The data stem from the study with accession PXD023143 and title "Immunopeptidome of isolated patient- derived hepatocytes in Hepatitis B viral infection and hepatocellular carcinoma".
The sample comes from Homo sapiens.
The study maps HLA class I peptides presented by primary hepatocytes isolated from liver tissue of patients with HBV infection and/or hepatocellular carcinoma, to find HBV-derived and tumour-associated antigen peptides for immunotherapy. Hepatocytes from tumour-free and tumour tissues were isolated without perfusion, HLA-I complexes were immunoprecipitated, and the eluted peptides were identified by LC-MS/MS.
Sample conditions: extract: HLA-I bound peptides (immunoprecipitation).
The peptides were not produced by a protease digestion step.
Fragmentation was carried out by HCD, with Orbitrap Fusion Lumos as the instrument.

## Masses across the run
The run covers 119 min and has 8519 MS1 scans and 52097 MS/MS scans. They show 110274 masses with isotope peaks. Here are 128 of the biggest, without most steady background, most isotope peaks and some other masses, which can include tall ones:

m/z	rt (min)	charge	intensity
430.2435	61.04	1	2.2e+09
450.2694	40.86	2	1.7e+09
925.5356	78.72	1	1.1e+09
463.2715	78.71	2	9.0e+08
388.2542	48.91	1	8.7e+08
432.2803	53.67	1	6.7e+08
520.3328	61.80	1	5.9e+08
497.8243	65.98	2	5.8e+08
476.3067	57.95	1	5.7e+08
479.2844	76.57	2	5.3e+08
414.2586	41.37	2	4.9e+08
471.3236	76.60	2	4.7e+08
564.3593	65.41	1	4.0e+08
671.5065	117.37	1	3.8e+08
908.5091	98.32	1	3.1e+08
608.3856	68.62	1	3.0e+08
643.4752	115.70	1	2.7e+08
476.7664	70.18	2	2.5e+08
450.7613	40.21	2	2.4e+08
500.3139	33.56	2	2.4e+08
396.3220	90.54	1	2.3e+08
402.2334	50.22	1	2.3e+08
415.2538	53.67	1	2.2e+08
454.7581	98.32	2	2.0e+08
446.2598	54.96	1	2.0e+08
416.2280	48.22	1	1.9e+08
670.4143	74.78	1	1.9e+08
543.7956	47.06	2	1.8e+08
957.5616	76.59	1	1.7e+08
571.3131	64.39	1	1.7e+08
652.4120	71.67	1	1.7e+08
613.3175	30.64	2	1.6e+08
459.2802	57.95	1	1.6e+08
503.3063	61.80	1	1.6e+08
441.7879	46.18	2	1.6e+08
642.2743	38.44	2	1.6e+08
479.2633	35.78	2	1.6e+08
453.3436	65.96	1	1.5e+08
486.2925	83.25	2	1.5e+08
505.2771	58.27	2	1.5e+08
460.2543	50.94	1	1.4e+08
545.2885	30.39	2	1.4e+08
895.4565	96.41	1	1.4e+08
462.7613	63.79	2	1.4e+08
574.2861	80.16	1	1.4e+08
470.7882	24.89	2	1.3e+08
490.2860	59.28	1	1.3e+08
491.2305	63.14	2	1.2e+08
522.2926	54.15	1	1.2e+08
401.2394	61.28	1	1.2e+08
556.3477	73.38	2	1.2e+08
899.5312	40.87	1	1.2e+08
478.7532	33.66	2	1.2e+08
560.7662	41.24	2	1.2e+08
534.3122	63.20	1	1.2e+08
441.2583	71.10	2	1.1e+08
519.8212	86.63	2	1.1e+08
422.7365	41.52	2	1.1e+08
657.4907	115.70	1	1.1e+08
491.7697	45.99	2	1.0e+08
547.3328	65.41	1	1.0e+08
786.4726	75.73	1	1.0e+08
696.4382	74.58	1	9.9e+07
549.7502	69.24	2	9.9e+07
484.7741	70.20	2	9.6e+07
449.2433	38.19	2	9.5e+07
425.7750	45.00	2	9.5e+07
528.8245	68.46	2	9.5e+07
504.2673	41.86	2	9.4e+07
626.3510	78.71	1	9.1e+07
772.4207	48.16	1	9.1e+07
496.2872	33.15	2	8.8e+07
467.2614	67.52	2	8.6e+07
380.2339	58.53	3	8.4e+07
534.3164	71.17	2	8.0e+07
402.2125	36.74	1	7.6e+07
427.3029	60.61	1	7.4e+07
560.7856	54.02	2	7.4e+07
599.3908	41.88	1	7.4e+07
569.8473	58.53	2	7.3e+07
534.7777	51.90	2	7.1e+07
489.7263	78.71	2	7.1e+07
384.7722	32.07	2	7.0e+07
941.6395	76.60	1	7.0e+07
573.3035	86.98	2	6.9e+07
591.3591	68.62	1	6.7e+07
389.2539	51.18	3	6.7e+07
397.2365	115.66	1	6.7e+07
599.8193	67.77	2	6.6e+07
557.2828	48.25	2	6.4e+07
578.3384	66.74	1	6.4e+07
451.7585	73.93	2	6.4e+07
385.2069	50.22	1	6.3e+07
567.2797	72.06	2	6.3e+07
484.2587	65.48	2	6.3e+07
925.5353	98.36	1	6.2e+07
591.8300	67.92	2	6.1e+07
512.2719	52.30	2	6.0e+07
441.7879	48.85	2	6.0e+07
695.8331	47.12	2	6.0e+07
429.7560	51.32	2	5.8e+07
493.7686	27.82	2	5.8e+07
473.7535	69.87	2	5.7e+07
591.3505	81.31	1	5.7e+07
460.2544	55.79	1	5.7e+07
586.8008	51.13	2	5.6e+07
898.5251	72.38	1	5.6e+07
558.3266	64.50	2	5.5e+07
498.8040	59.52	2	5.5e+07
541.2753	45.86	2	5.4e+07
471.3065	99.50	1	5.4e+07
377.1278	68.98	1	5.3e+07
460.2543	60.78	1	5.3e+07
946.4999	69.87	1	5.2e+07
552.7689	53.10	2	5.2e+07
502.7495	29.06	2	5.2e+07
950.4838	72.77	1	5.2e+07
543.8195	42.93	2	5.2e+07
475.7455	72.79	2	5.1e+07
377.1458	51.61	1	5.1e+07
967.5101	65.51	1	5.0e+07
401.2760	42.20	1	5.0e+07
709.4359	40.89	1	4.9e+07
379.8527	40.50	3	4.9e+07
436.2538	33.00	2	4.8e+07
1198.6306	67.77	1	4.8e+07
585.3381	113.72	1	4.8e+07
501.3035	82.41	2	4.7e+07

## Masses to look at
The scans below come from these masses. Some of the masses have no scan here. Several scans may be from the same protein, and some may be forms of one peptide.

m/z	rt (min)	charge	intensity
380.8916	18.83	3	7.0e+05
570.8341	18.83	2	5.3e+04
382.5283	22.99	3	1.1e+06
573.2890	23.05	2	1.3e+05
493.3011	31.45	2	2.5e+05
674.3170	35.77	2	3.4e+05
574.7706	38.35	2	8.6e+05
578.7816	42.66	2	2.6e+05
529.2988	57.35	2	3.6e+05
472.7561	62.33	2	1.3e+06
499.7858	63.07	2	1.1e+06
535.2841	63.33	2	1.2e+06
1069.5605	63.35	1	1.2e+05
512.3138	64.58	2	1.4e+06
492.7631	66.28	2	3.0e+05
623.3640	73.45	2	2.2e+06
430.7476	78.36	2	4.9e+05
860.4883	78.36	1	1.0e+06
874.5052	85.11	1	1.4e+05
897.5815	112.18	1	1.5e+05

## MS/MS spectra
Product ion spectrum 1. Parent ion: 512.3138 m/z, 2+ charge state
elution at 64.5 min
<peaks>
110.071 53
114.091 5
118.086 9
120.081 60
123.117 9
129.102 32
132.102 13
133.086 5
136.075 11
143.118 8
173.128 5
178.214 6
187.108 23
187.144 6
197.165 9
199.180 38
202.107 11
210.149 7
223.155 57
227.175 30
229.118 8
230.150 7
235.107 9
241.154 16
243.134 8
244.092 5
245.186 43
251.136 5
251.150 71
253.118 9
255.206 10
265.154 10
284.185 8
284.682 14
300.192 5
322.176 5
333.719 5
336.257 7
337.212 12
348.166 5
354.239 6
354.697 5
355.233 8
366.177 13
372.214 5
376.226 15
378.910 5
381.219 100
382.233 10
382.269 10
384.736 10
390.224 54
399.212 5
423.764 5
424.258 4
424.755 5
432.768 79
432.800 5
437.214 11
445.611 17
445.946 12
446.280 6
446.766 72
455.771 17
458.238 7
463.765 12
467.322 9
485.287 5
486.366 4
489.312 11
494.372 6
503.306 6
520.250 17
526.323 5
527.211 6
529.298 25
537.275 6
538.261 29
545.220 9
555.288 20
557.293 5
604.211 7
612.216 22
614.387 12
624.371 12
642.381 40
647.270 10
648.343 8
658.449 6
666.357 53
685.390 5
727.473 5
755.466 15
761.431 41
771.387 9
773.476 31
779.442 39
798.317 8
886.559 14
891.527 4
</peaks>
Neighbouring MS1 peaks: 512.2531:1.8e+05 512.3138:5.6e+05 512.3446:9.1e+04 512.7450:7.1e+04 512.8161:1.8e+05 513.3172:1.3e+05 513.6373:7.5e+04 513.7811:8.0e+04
Assignment: HLDATKLLL
Estimated probability: 0.99
Protein: Tetratricopeptide repeat protein 17 (TTC17, Q96AE7)
Fragment assignments: 110.07 = immonium H, 114.09 = y_1-H2O, 132.10 = y_1, 223.16 = a_2, 227.18 = y_2-H2O, 229.12 = LD internal, 230.15 = TK internal, 245.19 = y_2, 251.15 = b_2, 348.17 = b_3-H2O, 366.18 = b_3, 381.22 = b_7-H2O++, 390.22 = b_7++, 437.21 = b_4, 446.77 = b_8++, 486.37 = y_4, 503.31 = parent-H2O++, 520.25 = b_5-H2O, 538.26 = b_5, 648.34 = b_6-H2O, 658.45 = y_6, 666.36 = b_6, 755.47 = y_7-H2O, 761.43 = b_7-H2O, 773.48 = y_7, 779.44 = b_7, 886.56 = y_8

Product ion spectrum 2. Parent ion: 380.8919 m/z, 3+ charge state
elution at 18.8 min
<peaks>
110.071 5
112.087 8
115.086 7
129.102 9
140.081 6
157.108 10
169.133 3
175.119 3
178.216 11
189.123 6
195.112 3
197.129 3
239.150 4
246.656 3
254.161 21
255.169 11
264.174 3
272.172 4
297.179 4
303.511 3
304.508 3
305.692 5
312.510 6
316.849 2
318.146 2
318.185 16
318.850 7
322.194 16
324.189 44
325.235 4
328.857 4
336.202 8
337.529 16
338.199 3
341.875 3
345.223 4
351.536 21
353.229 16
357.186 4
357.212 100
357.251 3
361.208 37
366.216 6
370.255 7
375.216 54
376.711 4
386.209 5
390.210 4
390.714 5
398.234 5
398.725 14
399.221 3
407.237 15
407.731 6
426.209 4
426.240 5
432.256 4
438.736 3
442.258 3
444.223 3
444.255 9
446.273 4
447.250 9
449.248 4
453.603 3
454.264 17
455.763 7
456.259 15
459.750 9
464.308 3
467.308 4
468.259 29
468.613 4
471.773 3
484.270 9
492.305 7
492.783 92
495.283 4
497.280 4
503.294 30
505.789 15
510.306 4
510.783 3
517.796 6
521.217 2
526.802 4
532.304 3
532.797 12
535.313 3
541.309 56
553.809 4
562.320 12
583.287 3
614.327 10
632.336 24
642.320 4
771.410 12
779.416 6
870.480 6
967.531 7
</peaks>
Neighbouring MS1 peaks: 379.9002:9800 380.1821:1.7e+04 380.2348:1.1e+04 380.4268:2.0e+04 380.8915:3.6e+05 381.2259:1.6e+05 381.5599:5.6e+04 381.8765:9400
Assignment: RPVREGTRVA
Estimated probability: 0.99
Protein: Histone lysine demethylase PHF8 (PHF8, Q9UPP1) (or a close relative)
Fragment assignments: 112.09 = immonium R-NH3, 189.12 = y_2, 246.66 = b_4-NH3++, 254.16 = b_2, 255.17 = b_4++, 325.24 = a_3, 328.86 = y_9+++, 336.20 = b_3-NH3, 345.22 = y_3, 353.23 = b_3, 375.22 = parent-NH3+++, 386.21 = y_7-NH3++, 390.21 = b_7-NH3++, 398.73 = b_7++, 444.22 = REGT internal, 444.26 = y_8++, 446.27 = y_4, 468.26 = b_8-NH3++, 484.27 = y_9-NH3++, 492.31 = b_4-NH3, 492.78 = y_9++, 503.29 = y_5, 517.80 = b_9-NH3++, 614.33 = y_6-H2O, 632.34 = y_6, 771.41 = y_7-NH3, 779.42 = b_7-NH3, 870.48 = y_8-NH3, 967.53 = y_9-NH3

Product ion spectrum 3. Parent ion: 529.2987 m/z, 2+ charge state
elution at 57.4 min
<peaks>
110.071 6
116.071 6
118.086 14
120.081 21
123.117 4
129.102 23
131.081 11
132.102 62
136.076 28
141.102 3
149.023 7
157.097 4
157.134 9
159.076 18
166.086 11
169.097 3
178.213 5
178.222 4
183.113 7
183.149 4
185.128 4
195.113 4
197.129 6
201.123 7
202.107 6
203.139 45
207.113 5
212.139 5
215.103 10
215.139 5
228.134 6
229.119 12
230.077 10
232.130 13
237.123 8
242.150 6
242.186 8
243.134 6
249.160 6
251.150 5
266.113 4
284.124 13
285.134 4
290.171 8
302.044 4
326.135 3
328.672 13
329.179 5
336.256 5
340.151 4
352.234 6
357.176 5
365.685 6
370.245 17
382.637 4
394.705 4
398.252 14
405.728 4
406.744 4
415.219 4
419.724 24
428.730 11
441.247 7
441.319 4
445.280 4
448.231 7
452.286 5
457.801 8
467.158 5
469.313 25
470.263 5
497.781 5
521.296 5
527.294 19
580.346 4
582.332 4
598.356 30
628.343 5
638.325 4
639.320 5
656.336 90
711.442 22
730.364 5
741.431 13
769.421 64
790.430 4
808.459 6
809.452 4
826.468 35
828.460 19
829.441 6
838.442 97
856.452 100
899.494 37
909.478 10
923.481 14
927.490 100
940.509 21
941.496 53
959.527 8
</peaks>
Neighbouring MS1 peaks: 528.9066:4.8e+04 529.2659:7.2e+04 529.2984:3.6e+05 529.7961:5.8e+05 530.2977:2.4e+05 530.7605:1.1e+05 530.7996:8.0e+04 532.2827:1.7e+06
Assignment: KLQVELDNV
Estimated probability: 0.99
Protein: Myosin-9 (MYH9, P35579)
Fragment assignments: 118.09 = y_1, 215.10 = y_2-NH3, 232.13 = y_2, 242.19 = b_2, 352.23 = b_3-H2O, 370.25 = b_3, 441.32 = a_4, 452.29 = b_4-NH3, 469.31 = b_4, 580.35 = b_5-H2O, 598.36 = b_5, 711.44 = b_6, 808.46 = b_7-H2O, 826.47 = b_7, 923.48 = b_8-NH3, 940.51 = b_8

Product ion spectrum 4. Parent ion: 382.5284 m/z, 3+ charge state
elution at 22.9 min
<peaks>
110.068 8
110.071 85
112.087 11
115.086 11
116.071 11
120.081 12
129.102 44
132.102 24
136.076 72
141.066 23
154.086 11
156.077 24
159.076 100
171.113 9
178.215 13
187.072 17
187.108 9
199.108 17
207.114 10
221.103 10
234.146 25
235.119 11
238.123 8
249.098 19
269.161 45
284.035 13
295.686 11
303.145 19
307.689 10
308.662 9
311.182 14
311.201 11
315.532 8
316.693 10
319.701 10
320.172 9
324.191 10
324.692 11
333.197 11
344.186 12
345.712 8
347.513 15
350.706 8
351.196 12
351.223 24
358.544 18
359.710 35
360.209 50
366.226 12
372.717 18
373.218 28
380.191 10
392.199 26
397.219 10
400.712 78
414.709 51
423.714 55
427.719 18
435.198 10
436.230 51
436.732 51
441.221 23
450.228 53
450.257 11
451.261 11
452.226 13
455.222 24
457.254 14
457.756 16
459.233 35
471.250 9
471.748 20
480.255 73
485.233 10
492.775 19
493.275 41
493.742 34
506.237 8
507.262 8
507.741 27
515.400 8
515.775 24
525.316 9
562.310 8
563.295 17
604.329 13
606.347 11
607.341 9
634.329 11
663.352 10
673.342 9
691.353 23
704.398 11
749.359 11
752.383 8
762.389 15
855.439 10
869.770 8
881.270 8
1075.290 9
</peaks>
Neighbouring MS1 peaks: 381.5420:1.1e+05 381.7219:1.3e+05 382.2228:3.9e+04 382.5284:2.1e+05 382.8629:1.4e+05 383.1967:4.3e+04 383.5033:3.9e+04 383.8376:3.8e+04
Assignment: DAYRDKQHI
Estimated probability: 0.99
Protein: Tetratricopeptide repeat protein 17 (TTC17, Q96AE7)
Fragment assignments: 110.07 = immonium H, 112.09 = immonium R-NH3, 132.10 = y_1, 136.08 = immonium Y, 159.08 = a_2, 187.07 = b_2, 269.16 = y_2, 344.19 = y_8+++, 380.19 = y_3-NH3, 397.22 = y_3, 435.20 = YRD internal, 471.25 = y_7-H2O++, 471.75 = y_7-NH3++, 480.26 = y_7++, 506.24 = b_4, 507.26 = y_8-NH3++, 507.74 = b_8++, 515.78 = y_8++, 525.32 = y_4, 563.30 = YRDK internal, 749.36 = b_6

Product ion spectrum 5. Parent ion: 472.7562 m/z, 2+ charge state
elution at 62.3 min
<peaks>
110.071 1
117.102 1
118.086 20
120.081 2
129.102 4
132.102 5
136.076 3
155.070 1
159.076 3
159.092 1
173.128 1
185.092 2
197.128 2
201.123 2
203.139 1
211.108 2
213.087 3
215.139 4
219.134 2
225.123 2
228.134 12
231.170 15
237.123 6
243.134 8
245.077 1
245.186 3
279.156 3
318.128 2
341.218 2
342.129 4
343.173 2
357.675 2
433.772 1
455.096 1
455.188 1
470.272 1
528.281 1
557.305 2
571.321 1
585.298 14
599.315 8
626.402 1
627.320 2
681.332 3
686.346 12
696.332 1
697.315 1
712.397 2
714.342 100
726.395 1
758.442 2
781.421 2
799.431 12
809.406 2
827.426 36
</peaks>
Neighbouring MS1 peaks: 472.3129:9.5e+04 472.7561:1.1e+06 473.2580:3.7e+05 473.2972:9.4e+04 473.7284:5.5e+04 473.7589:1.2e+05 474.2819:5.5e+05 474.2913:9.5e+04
Assignment: DARELELV
Estimated probability: 0.85
Fragment assignments: 118.09 = y_1, 159.08 = a_2, 215.14 = EL-CO internal, 225.12 = EL-H2O internal, 231.17 = y_2, 243.13 = EL internal, 343.17 = b_3, 357.68 = b_6++, 455.19 = b_4-NH3, 470.27 = AREL internal, 528.28 = RELE internal, 557.31 = a_5, 585.30 = b_5, 686.35 = a_6, 696.33 = b_6-H2O, 697.32 = b_6-NH3, 714.34 = b_6, 758.44 = y_6, 799.43 = a_7, 827.43 = b_7

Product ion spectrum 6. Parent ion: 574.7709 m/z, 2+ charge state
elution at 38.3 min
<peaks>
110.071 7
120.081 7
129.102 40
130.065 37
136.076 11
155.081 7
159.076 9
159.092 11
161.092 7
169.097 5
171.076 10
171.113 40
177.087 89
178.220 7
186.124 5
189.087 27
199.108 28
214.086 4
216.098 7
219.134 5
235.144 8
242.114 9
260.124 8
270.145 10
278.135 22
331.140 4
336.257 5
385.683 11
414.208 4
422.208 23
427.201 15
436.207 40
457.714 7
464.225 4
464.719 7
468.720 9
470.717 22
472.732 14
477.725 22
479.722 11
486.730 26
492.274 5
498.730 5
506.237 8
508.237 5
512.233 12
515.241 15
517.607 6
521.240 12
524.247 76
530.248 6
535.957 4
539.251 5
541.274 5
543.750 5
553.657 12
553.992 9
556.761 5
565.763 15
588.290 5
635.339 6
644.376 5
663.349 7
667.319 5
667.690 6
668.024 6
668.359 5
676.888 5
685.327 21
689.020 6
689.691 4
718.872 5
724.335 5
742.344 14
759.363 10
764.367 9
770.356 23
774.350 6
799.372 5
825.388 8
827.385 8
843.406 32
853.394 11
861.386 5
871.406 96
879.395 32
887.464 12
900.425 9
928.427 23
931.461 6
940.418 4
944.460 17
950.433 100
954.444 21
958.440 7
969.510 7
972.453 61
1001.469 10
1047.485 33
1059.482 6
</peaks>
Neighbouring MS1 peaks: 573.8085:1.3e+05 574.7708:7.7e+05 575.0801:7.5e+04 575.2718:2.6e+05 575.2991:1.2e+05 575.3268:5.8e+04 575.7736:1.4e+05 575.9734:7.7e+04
Assignment: TPADRSGWTSA
Estimated probability: 0.99
Protein: Protein SCAF11 (SCAF11, Q99590)
Fragment assignments: 159.08 = y_2-H2O, 159.09 = immonium W, 161.09 = TS-CO internal, 169.10 = PA internal, 171.08 = TS-H2O internal, 171.11 = a_2, 177.09 = y_2, 189.09 = TS internal, 199.11 = b_2, 260.12 = y_3-H2O, 270.15 = b_3, 278.14 = y_3, 331.14 = SGW internal, 427.20 = b_8-H2O++, 436.21 = b_8++, 477.73 = b_9-H2O++, 486.73 = b_9++, 515.24 = y_10-H2O++, 521.24 = y_5, 524.25 = y_10++, 530.25 = b_10++, 541.27 = b_5, 565.76 = parent-H2O++, 667.32 = b_7-H2O, 685.33 = b_7, 764.37 = y_7, 843.41 = a_8, 853.39 = b_8-H2O, 861.39 = y_8-H2O, 871.41 = b_8, 879.40 = y_8, 944.46 = a_9, 950.43 = y_9, 954.44 = b_9-H2O, 972.45 = b_9, 1047.49 = y_10, 1059.48 = b_10

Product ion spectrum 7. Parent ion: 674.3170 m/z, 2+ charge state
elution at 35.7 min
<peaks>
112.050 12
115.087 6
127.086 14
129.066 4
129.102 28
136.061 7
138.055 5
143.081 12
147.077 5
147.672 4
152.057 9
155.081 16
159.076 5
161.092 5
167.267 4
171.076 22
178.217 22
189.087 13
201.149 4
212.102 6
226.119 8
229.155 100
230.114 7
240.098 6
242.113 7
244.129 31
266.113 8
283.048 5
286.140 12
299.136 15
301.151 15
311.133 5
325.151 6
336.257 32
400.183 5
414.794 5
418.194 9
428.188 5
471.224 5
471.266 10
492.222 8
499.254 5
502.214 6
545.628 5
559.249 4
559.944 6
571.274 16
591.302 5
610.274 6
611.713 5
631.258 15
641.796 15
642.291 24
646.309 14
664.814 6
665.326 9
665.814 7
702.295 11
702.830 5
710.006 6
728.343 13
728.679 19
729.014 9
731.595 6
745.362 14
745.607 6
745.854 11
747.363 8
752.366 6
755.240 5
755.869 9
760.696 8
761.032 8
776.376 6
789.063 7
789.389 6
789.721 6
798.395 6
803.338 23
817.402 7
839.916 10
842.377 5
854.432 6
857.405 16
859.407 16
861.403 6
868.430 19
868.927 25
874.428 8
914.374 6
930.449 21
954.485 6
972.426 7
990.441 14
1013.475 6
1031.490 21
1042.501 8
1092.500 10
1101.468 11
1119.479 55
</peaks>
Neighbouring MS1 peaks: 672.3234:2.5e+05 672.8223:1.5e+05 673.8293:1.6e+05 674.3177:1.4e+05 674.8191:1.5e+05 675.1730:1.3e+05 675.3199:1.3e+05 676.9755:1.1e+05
Assignment: STQTAEDKEEPL
Estimated probability: 0.99
Protein: Heat shock protein 75 kDa, mitochondrial (TRAP1, Q12931)
Fragment assignments: 161.09 = a_2, 171.08 = b_2-H2O, 189.09 = b_2, 229.16 = y_2, 299.14 = b_3-H2O, 301.15 = QTA internal, 400.18 = b_4-H2O, 418.19 = b_4, 471.22 = b_5-H2O, 502.21 = EDKE internal, 571.27 = y_10-H2O++, 842.38 = y_7-NH3, 859.41 = y_7, 861.40 = b_8, 930.45 = y_8, 972.43 = b_9-H2O, 990.44 = b_9, 1013.48 = y_9-H2O, 1031.49 = y_9, 1101.47 = b_10-H2O, 1119.48 = b_10

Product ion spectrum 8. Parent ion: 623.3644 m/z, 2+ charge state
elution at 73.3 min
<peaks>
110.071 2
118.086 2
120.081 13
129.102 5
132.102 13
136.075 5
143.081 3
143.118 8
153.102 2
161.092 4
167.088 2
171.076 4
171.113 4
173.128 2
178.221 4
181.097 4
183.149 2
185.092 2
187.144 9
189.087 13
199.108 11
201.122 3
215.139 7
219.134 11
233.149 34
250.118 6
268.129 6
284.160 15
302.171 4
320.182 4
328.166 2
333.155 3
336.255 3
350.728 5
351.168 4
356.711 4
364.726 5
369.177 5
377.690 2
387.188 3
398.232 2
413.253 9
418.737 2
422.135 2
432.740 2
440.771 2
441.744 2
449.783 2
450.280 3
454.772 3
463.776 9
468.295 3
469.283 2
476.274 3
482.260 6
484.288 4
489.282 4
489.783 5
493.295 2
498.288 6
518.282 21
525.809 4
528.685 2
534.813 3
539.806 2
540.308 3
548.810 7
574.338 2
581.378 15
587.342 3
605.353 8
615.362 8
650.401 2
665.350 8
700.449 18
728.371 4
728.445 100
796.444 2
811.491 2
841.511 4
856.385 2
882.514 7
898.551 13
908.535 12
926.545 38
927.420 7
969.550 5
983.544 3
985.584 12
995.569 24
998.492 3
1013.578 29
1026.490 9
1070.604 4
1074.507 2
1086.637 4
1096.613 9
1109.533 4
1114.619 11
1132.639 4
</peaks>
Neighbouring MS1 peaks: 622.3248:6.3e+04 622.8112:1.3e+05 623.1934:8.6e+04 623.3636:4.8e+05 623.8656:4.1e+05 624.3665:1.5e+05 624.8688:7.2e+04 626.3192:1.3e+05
Assignment: LPRTIFPTSTI
Estimated probability: 0.99
Protein: Protein SCAF11 (SCAF11, Q99590)
Fragment assignments: 120.08 = immonium F, 132.10 = y_1, 161.09 = TS-CO internal, 171.08 = TS-H2O internal, 171.11 = PT-CO internal, 181.10 = PT-H2O internal, 183.15 = a_2, 189.09 = TS internal, 199.11 = PT internal, 215.14 = y_2-H2O, 233.15 = y_2, 302.17 = y_3-H2O, 320.18 = y_3, 364.73 = b_6++, 387.19 = PTST internal, 413.25 = b_7++, 450.28 = b_4-H2O, 454.77 = b_8-H2O++, 463.78 = b_8++, 468.30 = b_4, 498.29 = b_9-H2O++, 518.28 = y_5, 548.81 = b_10-H2O++, 581.38 = b_5, 615.36 = PRTIF internal, 665.35 = y_6, 700.45 = a_6, 728.45 = b_6, 898.55 = a_8, 908.54 = b_8-H2O, 926.55 = b_8, 985.58 = a_9, 995.57 = b_9-H2O, 1013.58 = b_9, 1086.64 = a_10, 1096.61 = b_10-H2O, 1114.62 = b_10, 1132.64 = y_10

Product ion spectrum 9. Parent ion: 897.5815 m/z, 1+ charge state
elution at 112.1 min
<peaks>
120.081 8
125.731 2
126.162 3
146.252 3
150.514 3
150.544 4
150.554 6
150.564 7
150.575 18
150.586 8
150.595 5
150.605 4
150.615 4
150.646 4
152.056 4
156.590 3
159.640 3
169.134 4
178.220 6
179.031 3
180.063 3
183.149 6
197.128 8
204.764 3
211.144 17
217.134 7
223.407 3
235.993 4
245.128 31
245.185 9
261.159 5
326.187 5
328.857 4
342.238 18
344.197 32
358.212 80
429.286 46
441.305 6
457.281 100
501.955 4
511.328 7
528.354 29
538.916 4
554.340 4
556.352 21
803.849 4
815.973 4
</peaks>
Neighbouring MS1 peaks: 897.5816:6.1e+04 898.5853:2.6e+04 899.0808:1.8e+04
Assignment: VPFLVPLL
Estimated probability: 0.99
Protein: Importin subunit alpha-4 (KPNA3, O00505)
Fragment assignments: 120.08 = immonium F, 169.13 = a_2, 197.13 = b_2, 245.19 = y_2, 342.24 = y_3, 344.20 = b_3, 358.21 = PFL internal, 429.29 = a_4, 441.31 = y_4, 457.28 = b_4, 528.35 = a_5, 556.35 = b_5

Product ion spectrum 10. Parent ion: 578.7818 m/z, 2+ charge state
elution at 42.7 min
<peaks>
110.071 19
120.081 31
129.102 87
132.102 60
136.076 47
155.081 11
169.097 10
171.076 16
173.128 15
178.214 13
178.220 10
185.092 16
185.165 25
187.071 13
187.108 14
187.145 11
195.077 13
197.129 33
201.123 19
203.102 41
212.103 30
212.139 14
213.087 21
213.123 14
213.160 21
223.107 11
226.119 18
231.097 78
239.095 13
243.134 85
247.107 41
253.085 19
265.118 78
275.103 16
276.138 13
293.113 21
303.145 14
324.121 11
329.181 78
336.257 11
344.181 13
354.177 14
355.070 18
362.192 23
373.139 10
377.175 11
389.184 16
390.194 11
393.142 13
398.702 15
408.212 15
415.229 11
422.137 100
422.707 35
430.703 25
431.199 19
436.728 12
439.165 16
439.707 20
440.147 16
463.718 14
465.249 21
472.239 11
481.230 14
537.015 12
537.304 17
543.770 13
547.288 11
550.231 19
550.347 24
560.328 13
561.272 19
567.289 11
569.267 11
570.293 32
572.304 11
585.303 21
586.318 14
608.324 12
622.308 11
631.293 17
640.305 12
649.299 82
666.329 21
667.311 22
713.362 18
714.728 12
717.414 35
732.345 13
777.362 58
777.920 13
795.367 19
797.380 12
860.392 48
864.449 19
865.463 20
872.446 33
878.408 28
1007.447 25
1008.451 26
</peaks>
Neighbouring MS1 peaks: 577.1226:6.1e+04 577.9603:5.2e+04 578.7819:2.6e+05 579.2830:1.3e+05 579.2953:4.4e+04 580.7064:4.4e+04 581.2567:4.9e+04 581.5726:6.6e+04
Assignment: EYM[Oxidation]KVQTEI
Estimated probability: 0.99
Protein: Mitogen-activated protein kinase kinase kinase 7 (MAP3K7, O43318)
Fragment assignments: 132.10 = y_1, 136.08 = immonium Y, 243.13 = y_2-H2O, 265.12 = a_2, 275.10 = b_2-H2O, 293.11 = b_2, 329.18 = VQT internal, 344.18 = y_3-H2O, 362.19 = y_3, 389.18 = b_6-H2O++, 422.14 = b_3-H2O, 439.71 = b_7-H2O++, 440.15 = b_3, 472.24 = y_4-H2O, 550.23 = b_4-H2O, 649.30 = b_5-H2O, 667.31 = b_5, 717.41 = y_6, 777.36 = b_6-H2O, 795.37 = b_6, 864.45 = y_7, 878.41 = b_7-H2O, 1007.45 = b_8-H2O, 1008.45 = b_8-H2O M+1

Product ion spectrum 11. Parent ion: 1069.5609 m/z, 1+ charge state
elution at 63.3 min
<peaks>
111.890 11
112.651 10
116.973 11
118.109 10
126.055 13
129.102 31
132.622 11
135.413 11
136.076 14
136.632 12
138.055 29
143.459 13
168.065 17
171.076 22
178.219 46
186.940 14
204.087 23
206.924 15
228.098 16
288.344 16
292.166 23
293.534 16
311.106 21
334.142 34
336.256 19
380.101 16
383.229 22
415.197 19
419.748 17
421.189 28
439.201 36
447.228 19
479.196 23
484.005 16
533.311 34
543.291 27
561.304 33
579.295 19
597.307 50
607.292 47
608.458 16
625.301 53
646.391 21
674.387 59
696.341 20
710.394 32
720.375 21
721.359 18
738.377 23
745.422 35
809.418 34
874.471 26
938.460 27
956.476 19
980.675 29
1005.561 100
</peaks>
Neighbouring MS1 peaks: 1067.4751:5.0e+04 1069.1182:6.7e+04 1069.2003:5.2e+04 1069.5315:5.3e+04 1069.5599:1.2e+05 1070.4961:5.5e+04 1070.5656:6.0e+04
Assignment: KYM[Oxidation]SVIAEL
Estimated probability: 0.99
Protein: ATP synthase mitochondrial F1 complex assembly factor 1 (ATPAF1, Q5TC12)
Fragment assignments: 136.08 = immonium Y, 292.17 = b_2, 334.14 = M[Oxidation]SV internal, 439.20 = b_3, 447.23 = M[Oxidation]SVI internal, 561.30 = b_5-CH4SO, 597.31 = a_5, 607.29 = b_5-H2O, 625.30 = b_5, 674.39 = b_6-CH4SO, 720.38 = b_6-H2O, 721.36 = b_6-NH3, 738.38 = b_6, 745.42 = b_7-CH4SO, 809.42 = b_7, 938.46 = b_8, 1005.56 = parent-CH4SO

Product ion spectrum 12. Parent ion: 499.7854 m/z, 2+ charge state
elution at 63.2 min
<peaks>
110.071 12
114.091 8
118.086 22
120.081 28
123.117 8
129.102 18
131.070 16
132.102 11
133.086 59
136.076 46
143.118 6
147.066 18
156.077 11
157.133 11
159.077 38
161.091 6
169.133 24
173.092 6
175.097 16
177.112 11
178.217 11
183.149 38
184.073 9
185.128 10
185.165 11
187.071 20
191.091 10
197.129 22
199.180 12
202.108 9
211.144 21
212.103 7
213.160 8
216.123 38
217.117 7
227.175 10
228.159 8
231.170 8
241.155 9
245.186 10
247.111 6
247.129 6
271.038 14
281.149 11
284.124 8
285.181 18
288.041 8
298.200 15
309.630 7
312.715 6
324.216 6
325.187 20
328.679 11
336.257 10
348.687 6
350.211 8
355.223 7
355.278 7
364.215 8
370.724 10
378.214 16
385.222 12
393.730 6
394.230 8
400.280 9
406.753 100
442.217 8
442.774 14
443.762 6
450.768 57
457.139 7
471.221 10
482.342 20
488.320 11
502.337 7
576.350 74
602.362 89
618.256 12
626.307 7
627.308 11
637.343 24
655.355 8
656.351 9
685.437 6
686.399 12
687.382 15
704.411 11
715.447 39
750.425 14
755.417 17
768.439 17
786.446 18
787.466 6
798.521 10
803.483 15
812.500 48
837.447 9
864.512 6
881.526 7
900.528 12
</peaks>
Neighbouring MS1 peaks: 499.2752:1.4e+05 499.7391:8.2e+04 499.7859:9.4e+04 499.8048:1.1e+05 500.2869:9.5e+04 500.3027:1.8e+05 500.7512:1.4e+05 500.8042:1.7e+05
Assignment: DAPLNIRSI
Estimated probability: 0.98
Protein: Heat shock protein 75 kDa, mitochondrial (TRAP1, Q12931)
Fragment assignments: 114.09 = y_1-H2O, 132.10 = y_1, 159.08 = a_2, 187.07 = b_2, 284.12 = b_3, 325.19 = PLN internal, 406.75 = y_7++, 488.32 = y_4, 602.36 = y_5, 715.45 = y_6, 812.50 = y_7
Probably co-isolated: EALARNLLV, 2+, precursor 499.80. Ions: 118.09 = y_1, 231.17 = y_2, 655.36 = b_6, 685.44 = y_6, 768.44 = b_7, 798.52 = y_7, 881.53 = b_8

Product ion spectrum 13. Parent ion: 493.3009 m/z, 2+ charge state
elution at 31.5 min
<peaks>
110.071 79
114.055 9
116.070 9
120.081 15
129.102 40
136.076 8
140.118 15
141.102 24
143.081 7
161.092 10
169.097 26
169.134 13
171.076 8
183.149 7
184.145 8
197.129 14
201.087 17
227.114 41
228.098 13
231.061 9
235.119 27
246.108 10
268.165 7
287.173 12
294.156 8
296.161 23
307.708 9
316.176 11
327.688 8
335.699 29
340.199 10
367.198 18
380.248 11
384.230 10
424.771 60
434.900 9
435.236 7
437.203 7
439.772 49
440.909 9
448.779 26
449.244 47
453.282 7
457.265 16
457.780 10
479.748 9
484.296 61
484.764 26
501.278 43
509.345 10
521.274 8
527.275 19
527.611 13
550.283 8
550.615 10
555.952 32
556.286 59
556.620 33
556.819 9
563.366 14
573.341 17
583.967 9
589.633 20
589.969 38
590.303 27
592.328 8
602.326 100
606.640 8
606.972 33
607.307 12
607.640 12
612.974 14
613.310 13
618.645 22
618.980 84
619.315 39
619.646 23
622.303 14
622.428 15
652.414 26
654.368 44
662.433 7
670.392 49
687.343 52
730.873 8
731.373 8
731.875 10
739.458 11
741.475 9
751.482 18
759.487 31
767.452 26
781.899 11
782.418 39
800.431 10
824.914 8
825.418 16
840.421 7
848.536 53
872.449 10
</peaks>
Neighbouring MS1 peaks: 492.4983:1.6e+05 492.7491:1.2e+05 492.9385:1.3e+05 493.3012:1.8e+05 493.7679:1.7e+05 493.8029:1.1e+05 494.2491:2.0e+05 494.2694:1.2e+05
Assignment: HPVAKILHA
Estimated probability: 0.99
Protein: Transmembrane protein 131-like (TMEM131L, A2VDJ0)
Fragment assignments: 110.07 = immonium H, 227.11 = y_2, 235.12 = b_2, 268.17 = PVA internal, 316.18 = b_3-H2O, 340.20 = y_3, 380.25 = b_7++, 424.77 = y_8++, 439.77 = b_8-H2O++, 448.78 = b_8++, 453.28 = y_4, 484.30 = parent-H2O++, 509.35 = PVAKI internal, 622.43 = PVAKIL internal, 652.41 = y_6, 741.48 = b_7-H2O, 751.48 = y_7, 759.49 = b_7, 848.54 = y_8

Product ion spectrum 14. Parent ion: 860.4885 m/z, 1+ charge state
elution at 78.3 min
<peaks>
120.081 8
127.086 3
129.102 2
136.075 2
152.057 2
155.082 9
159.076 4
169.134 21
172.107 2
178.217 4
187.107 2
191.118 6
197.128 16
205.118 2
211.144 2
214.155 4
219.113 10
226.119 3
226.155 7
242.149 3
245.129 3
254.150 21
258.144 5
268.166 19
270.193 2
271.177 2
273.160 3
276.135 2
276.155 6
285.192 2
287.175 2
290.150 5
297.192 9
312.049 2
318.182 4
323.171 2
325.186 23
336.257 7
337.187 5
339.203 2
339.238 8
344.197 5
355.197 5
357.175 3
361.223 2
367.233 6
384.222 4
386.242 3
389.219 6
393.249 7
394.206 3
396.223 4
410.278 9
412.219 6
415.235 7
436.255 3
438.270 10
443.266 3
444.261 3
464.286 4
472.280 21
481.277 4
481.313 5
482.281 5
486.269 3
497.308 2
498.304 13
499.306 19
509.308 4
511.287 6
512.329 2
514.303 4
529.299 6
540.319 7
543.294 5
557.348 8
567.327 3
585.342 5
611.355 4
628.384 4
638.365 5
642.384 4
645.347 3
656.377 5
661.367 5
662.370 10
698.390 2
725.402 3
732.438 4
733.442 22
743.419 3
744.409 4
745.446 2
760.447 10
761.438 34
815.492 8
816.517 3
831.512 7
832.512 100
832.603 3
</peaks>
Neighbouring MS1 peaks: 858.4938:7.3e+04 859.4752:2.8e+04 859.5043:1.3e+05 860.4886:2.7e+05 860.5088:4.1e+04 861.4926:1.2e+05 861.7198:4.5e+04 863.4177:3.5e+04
Assignment: FALGPVASV
Estimated probability: 0.90
Protein: Lysosomal acid lipase/cholesteryl ester hydrolase (LIPA, P38571)
Fragment assignments: 120.08 = immonium F, 187.11 = y_2-H2O, 191.12 = a_2, 205.12 = y_2, 219.11 = b_2, 258.14 = y_3-H2O, 276.16 = y_3, 361.22 = a_4, 389.22 = b_4, 472.28 = y_5, 486.27 = b_5, 511.29 = y_6-H2O, 529.30 = y_6, 557.35 = a_6, 567.33 = b_6-H2O, 585.34 = b_6, 628.38 = a_7, 638.37 = b_7-H2O, 642.38 = y_7, 656.38 = b_7, 725.40 = b_8-H2O, 743.42 = b_8

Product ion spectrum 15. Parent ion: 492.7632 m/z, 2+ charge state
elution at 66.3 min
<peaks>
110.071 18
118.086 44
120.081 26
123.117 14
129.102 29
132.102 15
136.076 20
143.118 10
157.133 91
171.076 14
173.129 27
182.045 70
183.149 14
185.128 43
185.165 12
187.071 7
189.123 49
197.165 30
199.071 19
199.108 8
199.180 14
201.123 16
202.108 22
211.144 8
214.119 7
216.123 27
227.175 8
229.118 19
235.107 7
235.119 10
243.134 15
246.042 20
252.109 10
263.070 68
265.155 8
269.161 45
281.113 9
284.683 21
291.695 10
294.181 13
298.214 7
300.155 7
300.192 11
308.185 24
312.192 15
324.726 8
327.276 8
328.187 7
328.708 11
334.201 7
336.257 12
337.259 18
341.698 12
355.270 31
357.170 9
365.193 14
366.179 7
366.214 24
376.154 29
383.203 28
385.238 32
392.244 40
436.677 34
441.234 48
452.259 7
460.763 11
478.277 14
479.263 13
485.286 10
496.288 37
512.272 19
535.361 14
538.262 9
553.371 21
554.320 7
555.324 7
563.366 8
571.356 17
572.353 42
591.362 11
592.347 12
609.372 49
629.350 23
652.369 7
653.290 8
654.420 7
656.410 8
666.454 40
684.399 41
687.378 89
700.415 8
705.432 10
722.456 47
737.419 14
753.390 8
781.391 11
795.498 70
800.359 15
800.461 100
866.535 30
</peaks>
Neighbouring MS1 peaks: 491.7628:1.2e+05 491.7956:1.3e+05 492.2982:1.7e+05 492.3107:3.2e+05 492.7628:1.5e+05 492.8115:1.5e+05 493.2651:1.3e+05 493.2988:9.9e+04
Assignment: DM[Oxidation]LILNHI
Estimated probability: 0.99
Protein: 11-beta-hydroxysteroid dehydrogenase 1 (HSD11B1, P28845)
Fragment assignments: 110.07 = immonium H, 132.10 = y_1, 199.07 = b_2-CH4SO, 263.07 = b_2, 269.16 = y_2, 365.19 = y_3-H2O, 366.18 = y_3-NH3, 376.15 = b_3, 383.20 = y_3, 460.76 = parent-CH4SO++, 478.28 = y_4-H2O, 479.26 = y_4-NH3, 496.29 = y_4, 592.35 = y_5-NH3, 609.37 = y_5, 652.37 = b_6-CH4SO, 705.43 = y_6-NH3, 722.46 = y_6
Probably co-isolated: KILPTLEAV, 2+, precursor 492.31. Ions: 118.09 = y_1, 189.12 = y_2, 355.27 = b_3, 553.37 = b_5, 629.35 = y_6, 666.45 = b_6, 795.50 = b_7, 866.54 = b_8

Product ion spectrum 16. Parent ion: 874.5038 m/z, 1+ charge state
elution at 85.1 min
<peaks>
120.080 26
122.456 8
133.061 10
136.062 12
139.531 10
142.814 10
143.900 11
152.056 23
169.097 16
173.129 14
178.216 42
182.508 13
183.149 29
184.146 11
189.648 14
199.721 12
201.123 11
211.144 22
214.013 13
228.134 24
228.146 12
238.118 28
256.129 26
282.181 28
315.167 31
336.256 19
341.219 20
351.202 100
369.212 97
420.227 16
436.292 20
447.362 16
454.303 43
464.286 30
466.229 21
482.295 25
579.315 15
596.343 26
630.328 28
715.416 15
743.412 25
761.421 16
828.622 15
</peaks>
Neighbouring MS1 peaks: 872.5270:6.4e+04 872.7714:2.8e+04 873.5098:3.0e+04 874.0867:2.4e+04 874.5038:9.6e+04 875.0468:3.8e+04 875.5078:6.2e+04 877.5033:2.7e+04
Assignment: LPASINFI
Estimated probability: 0.98
Protein: Lysosomal acid lipase/cholesteryl ester hydrolase (LIPA, P38571)
Fragment assignments: 120.08 = immonium F, 169.10 = PA internal, 173.13 = SI-CO internal, 183.15 = a_2, 201.12 = SI internal, 211.14 = b_2, 228.13 = IN internal, 238.12 = PAS-H2O internal, 256.13 = PAS internal, 282.18 = b_3, 315.17 = SIN internal, 341.22 = a_4, 351.20 = b_4-H2O, 369.21 = b_4, 454.30 = a_5, 464.29 = b_5-H2O, 482.30 = b_5, 579.32 = b_6-NH3, 596.34 = b_6, 630.33 = PASINF internal, 715.42 = a_7, 743.41 = b_7, 761.42 = y_7

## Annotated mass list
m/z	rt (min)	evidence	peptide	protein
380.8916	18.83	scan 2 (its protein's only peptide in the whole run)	RPVREGTRVA	PHF8 (or a close relative) (rests on one peptide)
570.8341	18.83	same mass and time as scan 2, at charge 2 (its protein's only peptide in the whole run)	RPVREGTRVA	PHF8 (or a close relative) (rests on one peptide)
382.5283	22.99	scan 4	DAYRDKQHI	TTC17
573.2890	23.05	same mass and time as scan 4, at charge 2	DAYRDKQHI	TTC17
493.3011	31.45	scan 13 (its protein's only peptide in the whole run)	HPVAKILHA	TMEM131L (rests on one peptide)
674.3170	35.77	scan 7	STQTAEDKEEPL	TRAP1
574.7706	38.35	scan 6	TPADRSGWTSA	SCAF11
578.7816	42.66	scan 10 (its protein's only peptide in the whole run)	EYM[Oxidation]KVQTEI	MAP3K7 (rests on one peptide)
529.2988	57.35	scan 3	KLQVELDNV	MYH9
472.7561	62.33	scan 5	DARELELV	-
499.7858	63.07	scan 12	DAPLNIRSI	TRAP1
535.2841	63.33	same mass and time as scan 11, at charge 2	KYM[Oxidation]SVIAEL	ATPAF1
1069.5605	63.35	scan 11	KYM[Oxidation]SVIAEL	ATPAF1
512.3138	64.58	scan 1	HLDATKLLL	TTC17
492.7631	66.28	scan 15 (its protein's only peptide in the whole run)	DM[Oxidation]LILNHI	HSD11B1 (rests on one peptide)
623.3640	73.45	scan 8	LPRTIFPTSTI	SCAF11
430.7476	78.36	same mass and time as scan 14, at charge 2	FALGPVASV	LIPA
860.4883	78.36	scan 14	FALGPVASV	LIPA
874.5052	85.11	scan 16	LPASINFI	LIPA
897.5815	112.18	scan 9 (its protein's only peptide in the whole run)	VPFLVPLL	KPNA3 (rests on one peptide)

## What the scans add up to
- Scans 1 and 4: 2 peptides of Tetratricopeptide repeat protein 17 (TTC17, Q96AE7). These scans cover residues 490-498 and 671-679 of its 1141 residues.
- Scans 6 and 8: 2 peptides of Protein SCAF11 (SCAF11, Q99590). These scans cover residues 265-275 and 1135-1145 of its 1463 residues.
- Scans 7 and 12: 2 peptides of Heat shock protein 75 kDa, mitochondrial (TRAP1, Q12931). These scans cover residues 60-71 and 334-342 of its 704 residues.
- Scans 14 and 16: 2 peptides of Lysosomal acid lipase/cholesteryl ester hydrolase (LIPA, P38571). These scans cover residues 152-159 and 198-206 of its 399 residues.